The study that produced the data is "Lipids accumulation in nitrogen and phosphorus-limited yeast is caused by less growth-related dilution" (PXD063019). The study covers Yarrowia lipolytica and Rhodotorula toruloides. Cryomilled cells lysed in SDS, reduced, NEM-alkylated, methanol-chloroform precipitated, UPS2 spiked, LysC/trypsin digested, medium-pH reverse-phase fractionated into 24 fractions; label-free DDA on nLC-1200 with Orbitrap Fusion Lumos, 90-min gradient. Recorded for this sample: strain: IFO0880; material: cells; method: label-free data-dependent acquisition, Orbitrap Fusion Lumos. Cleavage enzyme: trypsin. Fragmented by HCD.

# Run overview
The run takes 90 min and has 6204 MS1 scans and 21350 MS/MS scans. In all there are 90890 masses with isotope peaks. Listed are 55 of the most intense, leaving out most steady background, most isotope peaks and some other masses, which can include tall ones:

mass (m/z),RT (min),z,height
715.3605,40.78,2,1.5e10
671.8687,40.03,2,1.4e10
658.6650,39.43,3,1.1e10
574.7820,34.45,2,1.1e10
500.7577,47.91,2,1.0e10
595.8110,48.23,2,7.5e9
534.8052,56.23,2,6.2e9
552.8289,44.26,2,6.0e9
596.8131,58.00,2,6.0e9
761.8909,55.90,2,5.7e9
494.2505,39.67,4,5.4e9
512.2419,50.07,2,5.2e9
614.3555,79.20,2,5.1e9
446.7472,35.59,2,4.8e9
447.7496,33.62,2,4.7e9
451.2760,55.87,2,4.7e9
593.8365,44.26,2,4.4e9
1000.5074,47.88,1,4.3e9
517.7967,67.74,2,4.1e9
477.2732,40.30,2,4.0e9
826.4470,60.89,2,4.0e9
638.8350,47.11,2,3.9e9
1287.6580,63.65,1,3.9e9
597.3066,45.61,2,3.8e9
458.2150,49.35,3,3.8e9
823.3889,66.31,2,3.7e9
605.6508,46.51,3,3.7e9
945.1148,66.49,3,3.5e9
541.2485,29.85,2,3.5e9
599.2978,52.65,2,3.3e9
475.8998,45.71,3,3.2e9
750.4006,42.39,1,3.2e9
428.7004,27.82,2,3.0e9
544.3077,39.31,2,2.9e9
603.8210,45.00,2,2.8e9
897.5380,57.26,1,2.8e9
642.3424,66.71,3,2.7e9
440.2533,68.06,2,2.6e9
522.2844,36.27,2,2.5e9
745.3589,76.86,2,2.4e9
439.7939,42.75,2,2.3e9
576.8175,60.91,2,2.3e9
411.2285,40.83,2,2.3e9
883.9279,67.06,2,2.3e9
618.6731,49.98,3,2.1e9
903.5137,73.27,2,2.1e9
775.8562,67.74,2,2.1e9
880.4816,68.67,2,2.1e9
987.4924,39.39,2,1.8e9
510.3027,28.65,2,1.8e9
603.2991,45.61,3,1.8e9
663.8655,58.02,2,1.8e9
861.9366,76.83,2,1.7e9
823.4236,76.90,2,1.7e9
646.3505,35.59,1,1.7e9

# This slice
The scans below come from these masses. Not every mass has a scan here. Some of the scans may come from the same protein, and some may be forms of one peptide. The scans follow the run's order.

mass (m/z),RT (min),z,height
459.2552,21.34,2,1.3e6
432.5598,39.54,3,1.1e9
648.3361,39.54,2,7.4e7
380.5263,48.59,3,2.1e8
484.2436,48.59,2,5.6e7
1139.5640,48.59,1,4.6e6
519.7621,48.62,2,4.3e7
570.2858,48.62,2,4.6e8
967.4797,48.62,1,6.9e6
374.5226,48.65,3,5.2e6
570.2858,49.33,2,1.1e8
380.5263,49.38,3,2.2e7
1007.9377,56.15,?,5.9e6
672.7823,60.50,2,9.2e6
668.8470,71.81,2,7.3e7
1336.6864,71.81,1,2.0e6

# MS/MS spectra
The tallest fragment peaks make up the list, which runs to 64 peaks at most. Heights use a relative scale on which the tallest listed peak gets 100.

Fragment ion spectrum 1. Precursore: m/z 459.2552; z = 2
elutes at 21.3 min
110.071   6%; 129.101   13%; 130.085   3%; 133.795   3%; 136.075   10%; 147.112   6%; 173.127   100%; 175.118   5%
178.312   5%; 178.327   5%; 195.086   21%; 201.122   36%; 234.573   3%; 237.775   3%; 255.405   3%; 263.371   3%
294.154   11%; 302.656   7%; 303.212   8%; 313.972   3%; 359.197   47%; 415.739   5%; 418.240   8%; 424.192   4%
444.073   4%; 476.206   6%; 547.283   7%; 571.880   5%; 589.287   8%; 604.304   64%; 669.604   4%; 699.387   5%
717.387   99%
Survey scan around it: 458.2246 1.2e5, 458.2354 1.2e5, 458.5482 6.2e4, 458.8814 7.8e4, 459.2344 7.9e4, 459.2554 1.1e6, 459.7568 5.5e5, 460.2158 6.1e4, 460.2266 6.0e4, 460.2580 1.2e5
Fragment annotation:
m/z 147.11: y1 +K
m/z 303.21: y2 +R
m/z 418.24: y3 +D
m/z 547.28: y4 +E
m/z 604.30: y5 +G
m/z 302.66: y5++
m/z 717.39: y6 +L
m/z 359.20: y6++
m/z 415.74: y7++ +I
m/z 201.12: b2 +SI
m/z 129.10: y1-H2O
m/z 130.09: y1-NH3
m/z 699.39: y6-H2O
m/z 173.13: a2
Assignment: SILGEDRK (99%)
From: Putative ATP-binding cassette ABC transporter (FGENESH: predicted gene_6.318, A0A0K3CG85)

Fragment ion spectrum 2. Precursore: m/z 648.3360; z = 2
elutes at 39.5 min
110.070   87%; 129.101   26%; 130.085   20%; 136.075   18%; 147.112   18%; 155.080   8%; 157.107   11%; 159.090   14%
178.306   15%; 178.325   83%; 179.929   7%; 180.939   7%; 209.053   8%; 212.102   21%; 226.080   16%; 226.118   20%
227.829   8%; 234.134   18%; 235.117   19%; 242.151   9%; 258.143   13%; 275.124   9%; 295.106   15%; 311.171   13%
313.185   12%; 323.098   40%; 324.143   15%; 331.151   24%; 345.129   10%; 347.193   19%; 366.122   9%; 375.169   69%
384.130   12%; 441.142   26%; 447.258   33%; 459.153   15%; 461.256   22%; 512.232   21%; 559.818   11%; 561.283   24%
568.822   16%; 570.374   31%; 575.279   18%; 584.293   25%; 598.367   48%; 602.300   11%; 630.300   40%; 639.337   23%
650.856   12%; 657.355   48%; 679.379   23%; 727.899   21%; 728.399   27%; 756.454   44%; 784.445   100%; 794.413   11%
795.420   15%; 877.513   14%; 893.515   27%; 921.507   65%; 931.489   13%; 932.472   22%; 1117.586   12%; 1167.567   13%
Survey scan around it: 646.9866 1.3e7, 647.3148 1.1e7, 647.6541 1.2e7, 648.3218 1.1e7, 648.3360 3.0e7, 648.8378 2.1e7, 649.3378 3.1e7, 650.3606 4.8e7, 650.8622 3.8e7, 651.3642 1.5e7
Fragment annotation:
m/z 147.11: y1 +K
m/z 375.17: y2 +C[Nethylmaleimide]
m/z 512.23: y3 +H
m/z 598.37: b6
m/z 784.45: b7 +W
m/z 921.51: b8 +H
m/z 461.26: b8++
m/z 575.28: b9++ +C[Nethylmaleimide]
m/z 129.10: y1-H2O
m/z 130.09: y1-NH3
m/z 561.28: y9-H2O++
m/z 570.37: a6
m/z 756.45: a7
m/z 893.52: a8
m/z 639.34: parent-H2O++
m/z 110.07: immonium H
m/z 159.09: immonium W
Assignment: RTAVGIWHC[Nethylmaleimide]K (90%)
From: 60S ribosomal protein L37a (FGENESH: predicted gene_2.640, A0A061BBT3)

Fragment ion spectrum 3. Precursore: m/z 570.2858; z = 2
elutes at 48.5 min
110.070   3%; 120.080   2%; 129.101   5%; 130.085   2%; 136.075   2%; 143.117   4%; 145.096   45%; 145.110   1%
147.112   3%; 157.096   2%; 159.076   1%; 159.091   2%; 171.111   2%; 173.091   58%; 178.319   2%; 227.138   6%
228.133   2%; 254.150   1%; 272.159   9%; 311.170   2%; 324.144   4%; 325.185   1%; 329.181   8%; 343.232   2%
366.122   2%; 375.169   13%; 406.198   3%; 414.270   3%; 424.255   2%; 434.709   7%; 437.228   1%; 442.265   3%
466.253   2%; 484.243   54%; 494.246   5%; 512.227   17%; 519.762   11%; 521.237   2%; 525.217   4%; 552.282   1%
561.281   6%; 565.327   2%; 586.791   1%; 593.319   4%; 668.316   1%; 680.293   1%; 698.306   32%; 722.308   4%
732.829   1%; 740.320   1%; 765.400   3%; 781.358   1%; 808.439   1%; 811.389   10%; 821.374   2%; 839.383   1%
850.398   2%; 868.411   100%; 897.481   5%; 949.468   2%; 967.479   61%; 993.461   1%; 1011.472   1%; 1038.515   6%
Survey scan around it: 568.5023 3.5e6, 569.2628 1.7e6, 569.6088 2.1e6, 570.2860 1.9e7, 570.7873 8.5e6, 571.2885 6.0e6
Compared with scan 2, this peptide measures about 156.10 Da lighter. The peaks in common include that scan's y1, y2 and y3. Moved by the same mass: that scan's b6 to 442.27 (b5 here), b8 to 765.40 (b7 here).
Fragment annotation:
m/z 147.11: y1 +K
m/z 375.17: y2 +C[Nethylmaleimide]
m/z 512.23: y3 +H
m/z 698.31: y4 +W
m/z 811.39: y5 +I
m/z 406.20: y5++
m/z 868.41: y6 +G
m/z 434.71: y6++
m/z 967.48: y7 +V
m/z 484.24: y7++
m/z 1038.52: y8 +A
m/z 519.76: y8++
m/z 173.09: b2 +TA
m/z 272.16: b3 +V
m/z 329.18: b4 +G
m/z 442.27: b5 +I
m/z 765.40: b7 +WH
m/z 993.46: b8 +C[Nethylmaleimide]
m/z 129.10: y1-H2O
m/z 130.09: y1-NH3
m/z 680.29: y4-H2O
m/z 254.15: b3-H2O
m/z 311.17: b4-H2O
m/z 424.26: b5-H2O
m/z 145.10: a2
m/z 414.27: a5
m/z 561.28: parent-H2O++
m/z 143.12: internal-AV-CO
m/z 157.10: internal-VG
m/z 171.11: internal-AV
m/z 228.13: internal-AVG
m/z 324.14: internal-WH
m/z 366.12: internal-HC[Nethylmaleimide]
m/z 437.23: internal-IWH
m/z 110.07: immonium H
m/z 159.09: immonium W
Assignment: TAVGIWHC[Nethylmaleimide]K (99%)
From: 60S ribosomal protein L37a (FGENESH: predicted gene_2.640, A0A061BBT3)

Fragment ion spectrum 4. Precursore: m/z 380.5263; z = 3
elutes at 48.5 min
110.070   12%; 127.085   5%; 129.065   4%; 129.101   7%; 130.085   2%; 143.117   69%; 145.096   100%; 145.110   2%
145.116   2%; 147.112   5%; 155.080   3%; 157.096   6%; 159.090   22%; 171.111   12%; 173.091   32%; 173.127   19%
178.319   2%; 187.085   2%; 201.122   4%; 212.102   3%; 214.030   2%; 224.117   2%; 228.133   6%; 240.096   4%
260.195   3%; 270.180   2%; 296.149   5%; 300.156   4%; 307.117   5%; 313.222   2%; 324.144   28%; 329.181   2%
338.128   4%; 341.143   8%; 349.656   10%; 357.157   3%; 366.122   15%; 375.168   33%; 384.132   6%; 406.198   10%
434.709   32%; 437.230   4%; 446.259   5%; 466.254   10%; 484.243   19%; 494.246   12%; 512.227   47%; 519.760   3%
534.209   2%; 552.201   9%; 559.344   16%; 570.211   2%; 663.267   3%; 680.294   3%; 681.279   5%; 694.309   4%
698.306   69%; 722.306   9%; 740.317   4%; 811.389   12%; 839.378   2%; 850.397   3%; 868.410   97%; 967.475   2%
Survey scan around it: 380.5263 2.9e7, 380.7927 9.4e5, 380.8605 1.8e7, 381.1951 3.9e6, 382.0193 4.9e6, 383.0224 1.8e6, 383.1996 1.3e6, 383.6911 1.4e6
Same neutral mass as scan 3, in a different charge state and at about the same time. The peaks in common include scan 3's y4, y5, y5++, y6, y6++, y7, y7++ and y8++.
Fragment annotation:
m/z 147.11: y1 +K
m/z 375.17: y2 +C[Nethylmaleimide]
m/z 512.23: y3 +H
m/z 698.31: y4 +W
m/z 349.66: y4++
m/z 811.39: y5 +I
m/z 406.20: y5++
m/z 868.41: y6 +G
m/z 434.71: y6++
m/z 967.48: y7 +V
m/z 484.24: y7++
m/z 519.76: y8++ +A
m/z 173.09: b2 +TA
m/z 329.18: b4 +VG
m/z 129.10: y1-H2O
m/z 130.09: y1-NH3
m/z 357.16: y2-H2O
m/z 680.29: y4-H2O
m/z 681.28: y4-NH3
m/z 341.14: y4-NH3++
m/z 155.08: b2-H2O
m/z 145.10: a2
m/z 143.12: internal-AV-CO
m/z 157.10: internal-VG
m/z 171.11: internal-AV
m/z 228.13: internal-AVG
m/z 270.18: internal-VGI
m/z 296.15: internal-WH-CO
m/z 324.14: internal-WH
m/z 338.13: internal-HC[Nethylmaleimide]-CO
m/z 366.12: internal-HC[Nethylmaleimide]
m/z 437.23: internal-IWH
m/z 494.25: internal-GIWH
m/z 552.20: internal-WHC[Nethylmaleimide]
m/z 110.07: immonium H
m/z 159.09: immonium W
Assignment: TAVGIWHC[Nethylmaleimide]K (99%)
From: 60S ribosomal protein L37a (FGENESH: predicted gene_2.640, A0A061BBT3)

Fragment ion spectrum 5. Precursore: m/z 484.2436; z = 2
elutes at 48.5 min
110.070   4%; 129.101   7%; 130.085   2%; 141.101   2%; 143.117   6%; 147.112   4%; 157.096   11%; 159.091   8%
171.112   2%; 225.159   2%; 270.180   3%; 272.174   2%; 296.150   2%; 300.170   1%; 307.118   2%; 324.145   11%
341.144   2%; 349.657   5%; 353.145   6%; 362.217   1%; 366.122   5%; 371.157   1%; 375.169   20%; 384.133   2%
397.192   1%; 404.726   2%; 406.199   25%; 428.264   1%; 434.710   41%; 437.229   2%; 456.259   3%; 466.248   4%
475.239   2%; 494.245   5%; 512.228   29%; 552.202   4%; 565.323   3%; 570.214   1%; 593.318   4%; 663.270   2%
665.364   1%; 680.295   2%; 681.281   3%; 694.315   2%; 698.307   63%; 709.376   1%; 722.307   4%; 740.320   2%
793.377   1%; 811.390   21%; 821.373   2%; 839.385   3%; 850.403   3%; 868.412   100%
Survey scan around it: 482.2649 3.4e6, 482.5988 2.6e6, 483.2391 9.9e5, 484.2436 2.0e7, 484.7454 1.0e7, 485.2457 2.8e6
Relative to scan 3, the neutral mass is about 172.08 Da lighter. The two peak together, so the shorter may have broken off the longer in the ion source. The peaks in common include scan 3's y1, y2, y3, y4, y5, y5++, y6 and y6++. Moved by the same mass: that scan's b4 to 157.10 (b2 here), b5 to 270.18 (b3 here), b7 to 593.32 (b5 here), b8 to 821.37 (b6 here).
Fragment annotation:
m/z 147.11: y1 +K
m/z 375.17: y2 +C[Nethylmaleimide]
m/z 512.23: y3 +H
m/z 698.31: y4 +W
m/z 349.66: y4++
m/z 811.39: y5 +I
m/z 406.20: y5++
m/z 868.41: y6 +G
m/z 434.71: y6++
m/z 157.10: b2 +VG
m/z 270.18: b3 +I
m/z 456.26: b4 +W
m/z 593.32: b5 +H
m/z 821.37: b6 +C[Nethylmaleimide]
m/z 130.09: y1-NH3
m/z 680.30: y4-H2O
m/z 681.28: y4-NH3
m/z 341.14: y4-NH3++
m/z 129.10: a2
m/z 428.26: a4
m/z 565.32: a5
m/z 793.38: a6
m/z 475.24: parent-H2O++
m/z 143.12: internal-GI-CO
m/z 171.11: internal-GI
m/z 272.17: internal-IW-CO
m/z 296.15: internal-WH-CO
m/z 300.17: internal-IW
m/z 324.15: internal-WH
m/z 366.12: internal-HC[Nethylmaleimide]
m/z 437.23: internal-IWH
m/z 552.20: internal-WHC[Nethylmaleimide]
m/z 110.07: immonium H
m/z 159.09: immonium W
Assignment: VGIWHC[Nethylmaleimide]K (99%)
From: 60S ribosomal protein L37a (FGENESH: predicted gene_2.640, A0A061BBT3)

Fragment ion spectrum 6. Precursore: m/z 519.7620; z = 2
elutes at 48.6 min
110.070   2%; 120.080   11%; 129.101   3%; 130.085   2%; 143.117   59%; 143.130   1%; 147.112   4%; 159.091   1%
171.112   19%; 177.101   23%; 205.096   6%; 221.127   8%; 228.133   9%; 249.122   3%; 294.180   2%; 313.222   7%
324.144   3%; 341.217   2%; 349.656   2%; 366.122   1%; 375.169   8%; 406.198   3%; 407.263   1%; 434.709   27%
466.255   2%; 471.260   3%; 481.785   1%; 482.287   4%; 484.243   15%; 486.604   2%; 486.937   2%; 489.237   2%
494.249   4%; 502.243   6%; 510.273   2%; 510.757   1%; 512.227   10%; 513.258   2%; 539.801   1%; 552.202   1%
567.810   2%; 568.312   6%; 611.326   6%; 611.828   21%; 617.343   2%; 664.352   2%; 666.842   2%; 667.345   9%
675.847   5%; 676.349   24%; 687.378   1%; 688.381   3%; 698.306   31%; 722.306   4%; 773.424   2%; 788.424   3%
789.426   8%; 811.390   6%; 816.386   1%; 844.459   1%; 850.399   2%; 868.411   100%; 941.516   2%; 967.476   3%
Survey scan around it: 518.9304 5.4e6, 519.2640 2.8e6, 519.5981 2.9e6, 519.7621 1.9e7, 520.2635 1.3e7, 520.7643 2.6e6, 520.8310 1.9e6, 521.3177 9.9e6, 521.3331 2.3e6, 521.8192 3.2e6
Relative to scan 5, the neutral mass is about 71.04 Da heavier. The two peak together, so the shorter may have broken off the longer in the ion source. Shared peaks include scan 5's y2, y3, y4, y4++, y5, y5++, y6 and y6++. Moved by the same mass: that scan's b2 to 228.13 (b3 here), b3 to 341.22 (b4 here), b5 to 664.35 (b6 here).
Fragment annotation:
m/z 147.11: y1 +K
m/z 375.17: y2 +C[Nethylmaleimide]
m/z 512.23: y3 +H
m/z 698.31: y4 +W
m/z 349.66: y4++
m/z 811.39: y5 +I
m/z 406.20: y5++
m/z 868.41: y6 +G
m/z 434.71: y6++
m/z 967.48: y7 +V
m/z 484.24: y7++
m/z 171.11: b2 +AV
m/z 228.13: b3 +G
m/z 341.22: b4 +I
m/z 664.35: b6 +WH
m/z 129.10: y1-H2O
m/z 130.09: y1-NH3
m/z 143.12: a2
m/z 313.22: a4
m/z 510.76: parent-H2O++
m/z 324.14: internal-WH
m/z 366.12: internal-HC[Nethylmaleimide]
m/z 494.25: internal-GIWH
m/z 552.20: internal-WHC[Nethylmaleimide]
m/z 110.07: immonium H
m/z 159.09: immonium W
Assignment: AVGIWHC[Nethylmaleimide]K (99%)
From: 60S ribosomal protein L37a (FGENESH: predicted gene_2.640, A0A061BBT3)

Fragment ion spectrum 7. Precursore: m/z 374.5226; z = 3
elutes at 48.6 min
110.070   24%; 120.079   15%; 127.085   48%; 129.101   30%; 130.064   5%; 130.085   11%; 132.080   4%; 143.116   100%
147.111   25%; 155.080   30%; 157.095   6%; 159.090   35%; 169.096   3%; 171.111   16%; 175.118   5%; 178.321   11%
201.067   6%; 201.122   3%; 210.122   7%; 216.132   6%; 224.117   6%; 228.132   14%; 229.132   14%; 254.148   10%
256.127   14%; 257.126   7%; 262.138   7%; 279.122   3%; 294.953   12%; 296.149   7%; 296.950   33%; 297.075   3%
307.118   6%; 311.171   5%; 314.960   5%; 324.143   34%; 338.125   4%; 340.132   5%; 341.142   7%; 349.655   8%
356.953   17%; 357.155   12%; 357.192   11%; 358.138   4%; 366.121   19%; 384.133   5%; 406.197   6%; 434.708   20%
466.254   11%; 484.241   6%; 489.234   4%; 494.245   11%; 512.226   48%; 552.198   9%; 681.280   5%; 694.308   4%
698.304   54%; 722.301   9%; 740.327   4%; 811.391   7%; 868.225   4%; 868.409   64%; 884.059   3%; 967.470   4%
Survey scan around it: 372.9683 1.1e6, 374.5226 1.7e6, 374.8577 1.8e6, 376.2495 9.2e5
Against scan 3, the neutral mass is about 18.01 Da lighter. Shared peaks include scan 3's y3, y4, y5, y5++, y6, y6++, y7 and y7++. Shifted by that mass: scan 3's b2 to 155.08, b3 to 254.15, b4 to 311.17.
Fragment annotation:
m/z 147.11: y1 +K
m/z 512.23: y3 +HC[Nethylmaleimide]
m/z 698.30: y4 +W
m/z 349.66: y4++
m/z 811.39: y5 +I
m/z 406.20: y5++
m/z 868.41: y6 +G
m/z 434.71: y6++
m/z 967.47: y7 +V
m/z 484.24: y7++
m/z 155.08: b2 +T[Dehydrated]A
m/z 254.15: b3 +V
m/z 311.17: b4 +G
m/z 129.10: y1-H2O
m/z 130.09: y1-NH3
m/z 357.16: y2-H2O
m/z 358.14: y2-NH3
m/z 681.28: y4-NH3
m/z 341.14: y4-NH3++
m/z 127.09: a2
m/z 143.12: internal-AV-CO
m/z 157.10: internal-VG
m/z 171.11: internal-AV
m/z 228.13: internal-AVG
m/z 296.15: internal-WH-CO
m/z 324.14: internal-WH
m/z 338.13: internal-HC[Nethylmaleimide]-CO
m/z 357.19: internal-GIW
m/z 366.12: internal-HC[Nethylmaleimide]
m/z 494.25: internal-GIWH
m/z 552.20: internal-WHC[Nethylmaleimide]
m/z 110.07: immonium H
m/z 159.09: immonium W
Assignment: T[Dehydrated]AVGIWHC[Nethylmaleimide]K (90%)
From: 60S ribosomal protein L37a (FGENESH: predicted gene_2.640, A0A061BBT3)

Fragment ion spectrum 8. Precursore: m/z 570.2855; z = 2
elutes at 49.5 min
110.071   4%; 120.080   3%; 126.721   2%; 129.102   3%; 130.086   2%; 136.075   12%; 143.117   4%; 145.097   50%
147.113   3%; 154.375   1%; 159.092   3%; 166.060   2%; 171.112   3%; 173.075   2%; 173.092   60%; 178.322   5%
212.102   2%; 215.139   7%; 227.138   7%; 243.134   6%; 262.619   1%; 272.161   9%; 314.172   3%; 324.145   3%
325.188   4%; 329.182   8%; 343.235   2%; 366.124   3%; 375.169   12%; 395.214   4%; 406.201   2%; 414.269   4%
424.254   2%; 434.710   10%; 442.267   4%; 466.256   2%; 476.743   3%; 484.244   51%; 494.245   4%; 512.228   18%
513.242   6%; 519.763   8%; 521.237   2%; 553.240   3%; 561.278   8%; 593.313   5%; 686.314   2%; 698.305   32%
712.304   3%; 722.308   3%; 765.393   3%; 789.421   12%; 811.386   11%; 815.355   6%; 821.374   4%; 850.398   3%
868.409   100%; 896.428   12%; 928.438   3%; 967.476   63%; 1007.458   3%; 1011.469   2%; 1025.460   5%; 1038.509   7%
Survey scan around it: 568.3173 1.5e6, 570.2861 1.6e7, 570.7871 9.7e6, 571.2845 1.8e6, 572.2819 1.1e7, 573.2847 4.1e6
The same precursor as scan 3. Shared peaks include scan 3's y5, y5++, y6, y6++, y7, y7++, y8 and y8++.
Fragment annotation:
m/z 147.11: y1 +K
m/z 375.17: y2 +C[Nethylmaleimide]
m/z 512.23: y3 +H
m/z 698.31: y4 +W
m/z 811.39: y5 +I
m/z 406.20: y5++
m/z 868.41: y6 +G
m/z 434.71: y6++
m/z 967.48: y7 +V
m/z 484.24: y7++
m/z 1038.51: y8 +A
m/z 519.76: y8++
m/z 173.09: b2 +TA
m/z 272.16: b3 +V
m/z 329.18: b4 +G
m/z 442.27: b5 +I
m/z 765.39: b7 +WH
m/z 129.10: y1-H2O
m/z 130.09: y1-NH3
m/z 424.25: b5-H2O
m/z 145.10: a2
m/z 414.27: a5
m/z 561.28: parent-H2O++
m/z 143.12: internal-AV-CO
m/z 171.11: internal-AV
m/z 324.15: internal-WH
m/z 366.12: internal-HC[Nethylmaleimide]
m/z 110.07: immonium H
m/z 159.09: immonium W
Assignment: TAVGIWHC[Nethylmaleimide]K (99%)
From: 60S ribosomal protein L37a (FGENESH: predicted gene_2.640, A0A061BBT3)

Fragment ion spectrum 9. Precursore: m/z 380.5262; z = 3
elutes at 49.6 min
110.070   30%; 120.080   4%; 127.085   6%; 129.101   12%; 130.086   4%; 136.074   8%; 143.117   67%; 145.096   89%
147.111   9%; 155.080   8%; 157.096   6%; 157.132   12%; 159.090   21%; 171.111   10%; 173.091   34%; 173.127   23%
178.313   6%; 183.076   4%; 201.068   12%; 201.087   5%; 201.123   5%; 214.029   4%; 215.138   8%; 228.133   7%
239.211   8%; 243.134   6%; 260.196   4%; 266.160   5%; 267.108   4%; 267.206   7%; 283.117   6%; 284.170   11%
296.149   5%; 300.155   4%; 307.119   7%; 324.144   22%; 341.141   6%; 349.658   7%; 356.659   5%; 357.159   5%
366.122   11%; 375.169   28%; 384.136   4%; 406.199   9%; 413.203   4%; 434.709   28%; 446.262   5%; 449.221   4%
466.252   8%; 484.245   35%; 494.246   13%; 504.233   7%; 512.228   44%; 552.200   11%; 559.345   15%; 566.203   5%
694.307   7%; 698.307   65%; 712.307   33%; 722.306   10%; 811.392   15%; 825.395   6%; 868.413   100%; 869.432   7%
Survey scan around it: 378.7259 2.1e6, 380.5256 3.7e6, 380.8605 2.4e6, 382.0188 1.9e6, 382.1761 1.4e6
Same neutral mass as scan 3, at another charge. Shared peaks include scan 3's y2, y3, y4, y5, y5++, y6, y6++ and y7++.
Fragment annotation:
m/z 147.11: y1 +K
m/z 375.17: y2 +C[Nethylmaleimide]
m/z 512.23: y3 +H
m/z 698.31: y4 +W
m/z 349.66: y4++
m/z 811.39: y5 +I
m/z 406.20: y5++
m/z 868.41: y6 +G
m/z 434.71: y6++
m/z 484.25: y7++ +V
m/z 173.09: b2 +TA
m/z 129.10: y1-H2O
m/z 130.09: y1-NH3
m/z 357.16: y2-H2O
m/z 341.14: y4-NH3++
m/z 155.08: b2-H2O
m/z 145.10: a2
m/z 143.12: internal-AV-CO
m/z 157.10: internal-VG
m/z 171.11: internal-AV
m/z 228.13: internal-AVG
m/z 296.15: internal-WH-CO
m/z 324.14: internal-WH
m/z 366.12: internal-HC[Nethylmaleimide]
m/z 552.20: internal-WHC[Nethylmaleimide]
m/z 110.07: immonium H
m/z 159.09: immonium W
Assignment: TAVGIWHC[Nethylmaleimide]K (99%)
From: 60S ribosomal protein L37a (FGENESH: predicted gene_2.640, A0A061BBT3)

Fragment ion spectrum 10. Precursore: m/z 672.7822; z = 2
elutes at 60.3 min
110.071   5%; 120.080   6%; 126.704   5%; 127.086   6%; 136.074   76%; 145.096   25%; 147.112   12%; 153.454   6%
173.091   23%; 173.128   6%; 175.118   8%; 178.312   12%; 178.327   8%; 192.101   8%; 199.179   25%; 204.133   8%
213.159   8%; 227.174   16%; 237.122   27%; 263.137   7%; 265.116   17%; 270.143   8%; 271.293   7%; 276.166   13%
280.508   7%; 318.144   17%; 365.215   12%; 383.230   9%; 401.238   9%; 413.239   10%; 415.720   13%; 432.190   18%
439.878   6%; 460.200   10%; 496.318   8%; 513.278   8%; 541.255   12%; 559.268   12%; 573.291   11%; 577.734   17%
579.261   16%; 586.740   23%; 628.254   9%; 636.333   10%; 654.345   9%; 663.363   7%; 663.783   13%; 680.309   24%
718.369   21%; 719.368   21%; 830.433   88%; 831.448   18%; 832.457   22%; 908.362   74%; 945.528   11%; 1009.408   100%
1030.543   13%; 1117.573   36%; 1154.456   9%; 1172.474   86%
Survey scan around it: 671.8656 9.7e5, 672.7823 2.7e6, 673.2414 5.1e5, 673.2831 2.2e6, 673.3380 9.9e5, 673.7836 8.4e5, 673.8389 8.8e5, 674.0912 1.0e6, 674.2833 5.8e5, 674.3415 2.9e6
Fragment annotation:
m/z 147.11: y1 +K
m/z 204.13: y2 +G
m/z 432.19: y3 +C[Nethylmaleimide]
m/z 579.26: y4 +F
m/z 680.31: y5 +T
m/z 908.36: y6 +C[Nethylmaleimide]
m/z 1009.41: y7 +T
m/z 1172.47: y8 +Y
m/z 586.74: y8++
m/z 173.09: b2 +AT
m/z 1154.46: y8-H2O
m/z 577.73: y8-H2O++
m/z 628.25: y9-H2O++
m/z 318.14: b3-H2O
m/z 145.10: a2
m/z 663.78: parent-H2O++
m/z 237.12: internal-TY-CO
m/z 265.12: internal-TY
m/z 120.08: immonium F
m/z 136.07: immonium Y
Assignment: ATYTC[Nethylmaleimide]TFC[Nethylmaleimide]GK (99%)
From: 60S ribosomal protein L37a (FGENESH: predicted gene_2.640, A0A061BBT3)

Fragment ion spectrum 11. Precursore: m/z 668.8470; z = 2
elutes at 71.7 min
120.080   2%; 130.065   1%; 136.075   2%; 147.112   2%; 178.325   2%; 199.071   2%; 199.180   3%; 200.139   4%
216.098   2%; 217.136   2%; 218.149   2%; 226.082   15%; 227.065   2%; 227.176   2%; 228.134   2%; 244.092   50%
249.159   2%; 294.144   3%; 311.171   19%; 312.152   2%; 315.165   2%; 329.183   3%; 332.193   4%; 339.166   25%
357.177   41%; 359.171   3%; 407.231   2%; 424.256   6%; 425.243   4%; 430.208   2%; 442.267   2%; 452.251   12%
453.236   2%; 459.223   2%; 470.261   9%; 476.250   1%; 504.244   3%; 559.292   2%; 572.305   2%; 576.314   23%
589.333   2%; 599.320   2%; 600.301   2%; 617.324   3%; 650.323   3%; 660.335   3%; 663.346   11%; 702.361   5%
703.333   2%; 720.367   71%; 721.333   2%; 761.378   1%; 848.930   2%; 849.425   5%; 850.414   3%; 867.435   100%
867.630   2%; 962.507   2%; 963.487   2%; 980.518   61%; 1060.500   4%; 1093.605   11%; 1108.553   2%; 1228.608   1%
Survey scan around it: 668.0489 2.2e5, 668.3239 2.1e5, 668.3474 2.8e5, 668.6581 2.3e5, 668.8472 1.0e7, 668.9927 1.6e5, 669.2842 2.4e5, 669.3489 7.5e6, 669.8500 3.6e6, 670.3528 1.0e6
Fragment annotation:
m/z 147.11: y1 +K
m/z 218.15: y2 +A
m/z 332.19: y3 +N
m/z 576.31: y5 +PF
m/z 663.35: y6 +S
m/z 720.37: y7 +G
m/z 867.44: y8 +F
m/z 980.52: y9 +L
m/z 1093.61: y10 +I
m/z 244.09: b2 +EN
m/z 357.18: b3 +I
m/z 470.26: b4 +L
m/z 617.32: b5 +F
m/z 761.38: b7 +GS
m/z 200.14: y2-H2O
m/z 315.17: y3-NH3
m/z 559.29: y5-NH3
m/z 702.36: y7-H2O
m/z 703.33: y7-NH3
m/z 849.43: y8-H2O
m/z 850.41: y8-NH3
m/z 962.51: y9-H2O
m/z 963.49: y9-NH3
m/z 226.08: b2-H2O
m/z 227.07: b2-NH3
m/z 339.17: b3-H2O
m/z 452.25: b4-H2O
m/z 453.24: b4-NH3
m/z 599.32: b5-H2O
m/z 600.30: b5-NH3
m/z 216.10: a2
m/z 329.18: a3
m/z 442.27: a4
m/z 589.33: a5
m/z 660.34: parent-NH3++
m/z 199.18: internal-IL-CO
m/z 227.18: internal-IL
m/z 228.13: internal-NI
m/z 359.17: internal-PFN
m/z 430.21: internal-PFNA
m/z 120.08: immonium F
Assignment: ENILFGSPFNAK (99%)
From: Putative ATP-binding cassette ABC transporter (FGENESH: predicted gene_6.318, A0A0K3CG85)

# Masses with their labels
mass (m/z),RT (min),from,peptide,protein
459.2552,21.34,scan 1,SILGEDRK,Putative ATP-binding cassette ABC transporter (A0A0K3CG85)
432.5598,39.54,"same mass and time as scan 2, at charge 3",RTAVGIWHC[Nethylmaleimide]K,60S ribosomal protein L37a (A0A061BBT3)
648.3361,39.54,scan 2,RTAVGIWHC[Nethylmaleimide]K,60S ribosomal protein L37a (A0A061BBT3)
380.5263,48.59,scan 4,TAVGIWHC[Nethylmaleimide]K,60S ribosomal protein L37a (A0A061BBT3)
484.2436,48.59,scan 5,VGIWHC[Nethylmaleimide]K,60S ribosomal protein L37a (A0A061BBT3)
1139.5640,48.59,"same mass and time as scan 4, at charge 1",TAVGIWHC[Nethylmaleimide]K,60S ribosomal protein L37a (A0A061BBT3)
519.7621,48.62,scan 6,AVGIWHC[Nethylmaleimide]K,60S ribosomal protein L37a (A0A061BBT3)
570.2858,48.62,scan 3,TAVGIWHC[Nethylmaleimide]K,60S ribosomal protein L37a (A0A061BBT3)
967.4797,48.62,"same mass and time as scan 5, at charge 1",VGIWHC[Nethylmaleimide]K,60S ribosomal protein L37a (A0A061BBT3)
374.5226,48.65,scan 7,T[Dehydrated]AVGIWHC[Nethylmaleimide]K,60S ribosomal protein L37a (A0A061BBT3)
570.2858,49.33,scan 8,TAVGIWHC[Nethylmaleimide]K,60S ribosomal protein L37a (A0A061BBT3)
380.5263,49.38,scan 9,TAVGIWHC[Nethylmaleimide]K,60S ribosomal protein L37a (A0A061BBT3)
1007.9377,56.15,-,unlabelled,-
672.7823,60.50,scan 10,ATYTC[Nethylmaleimide]TFC[Nethylmaleimide]GK,60S ribosomal protein L37a (A0A061BBT3)
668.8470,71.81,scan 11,ENILFGSPFNAK,Putative ATP-binding cassette ABC transporter (A0A0K3CG85)
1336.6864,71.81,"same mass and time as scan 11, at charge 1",ENILFGSPFNAK,Putative ATP-binding cassette ABC transporter (A0A0K3CG85)

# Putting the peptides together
- Scans 1 and 11: 2 peptides of Putative ATP-binding cassette ABC transporter (FGENESH: predicted gene_6.318, A0A0K3CG85). These scans cover residues 897-908 and 1185-1192 of its 2179 residues.
- Scans 2, 3, 4, 5, 6, 7, 8, 9 and 10: 5 peptides of 60S ribosomal protein L37a (FGENESH: predicted gene_2.640, A0A061BBT3). These scans cover residues 35-44 and 49-58 of its 92 residues.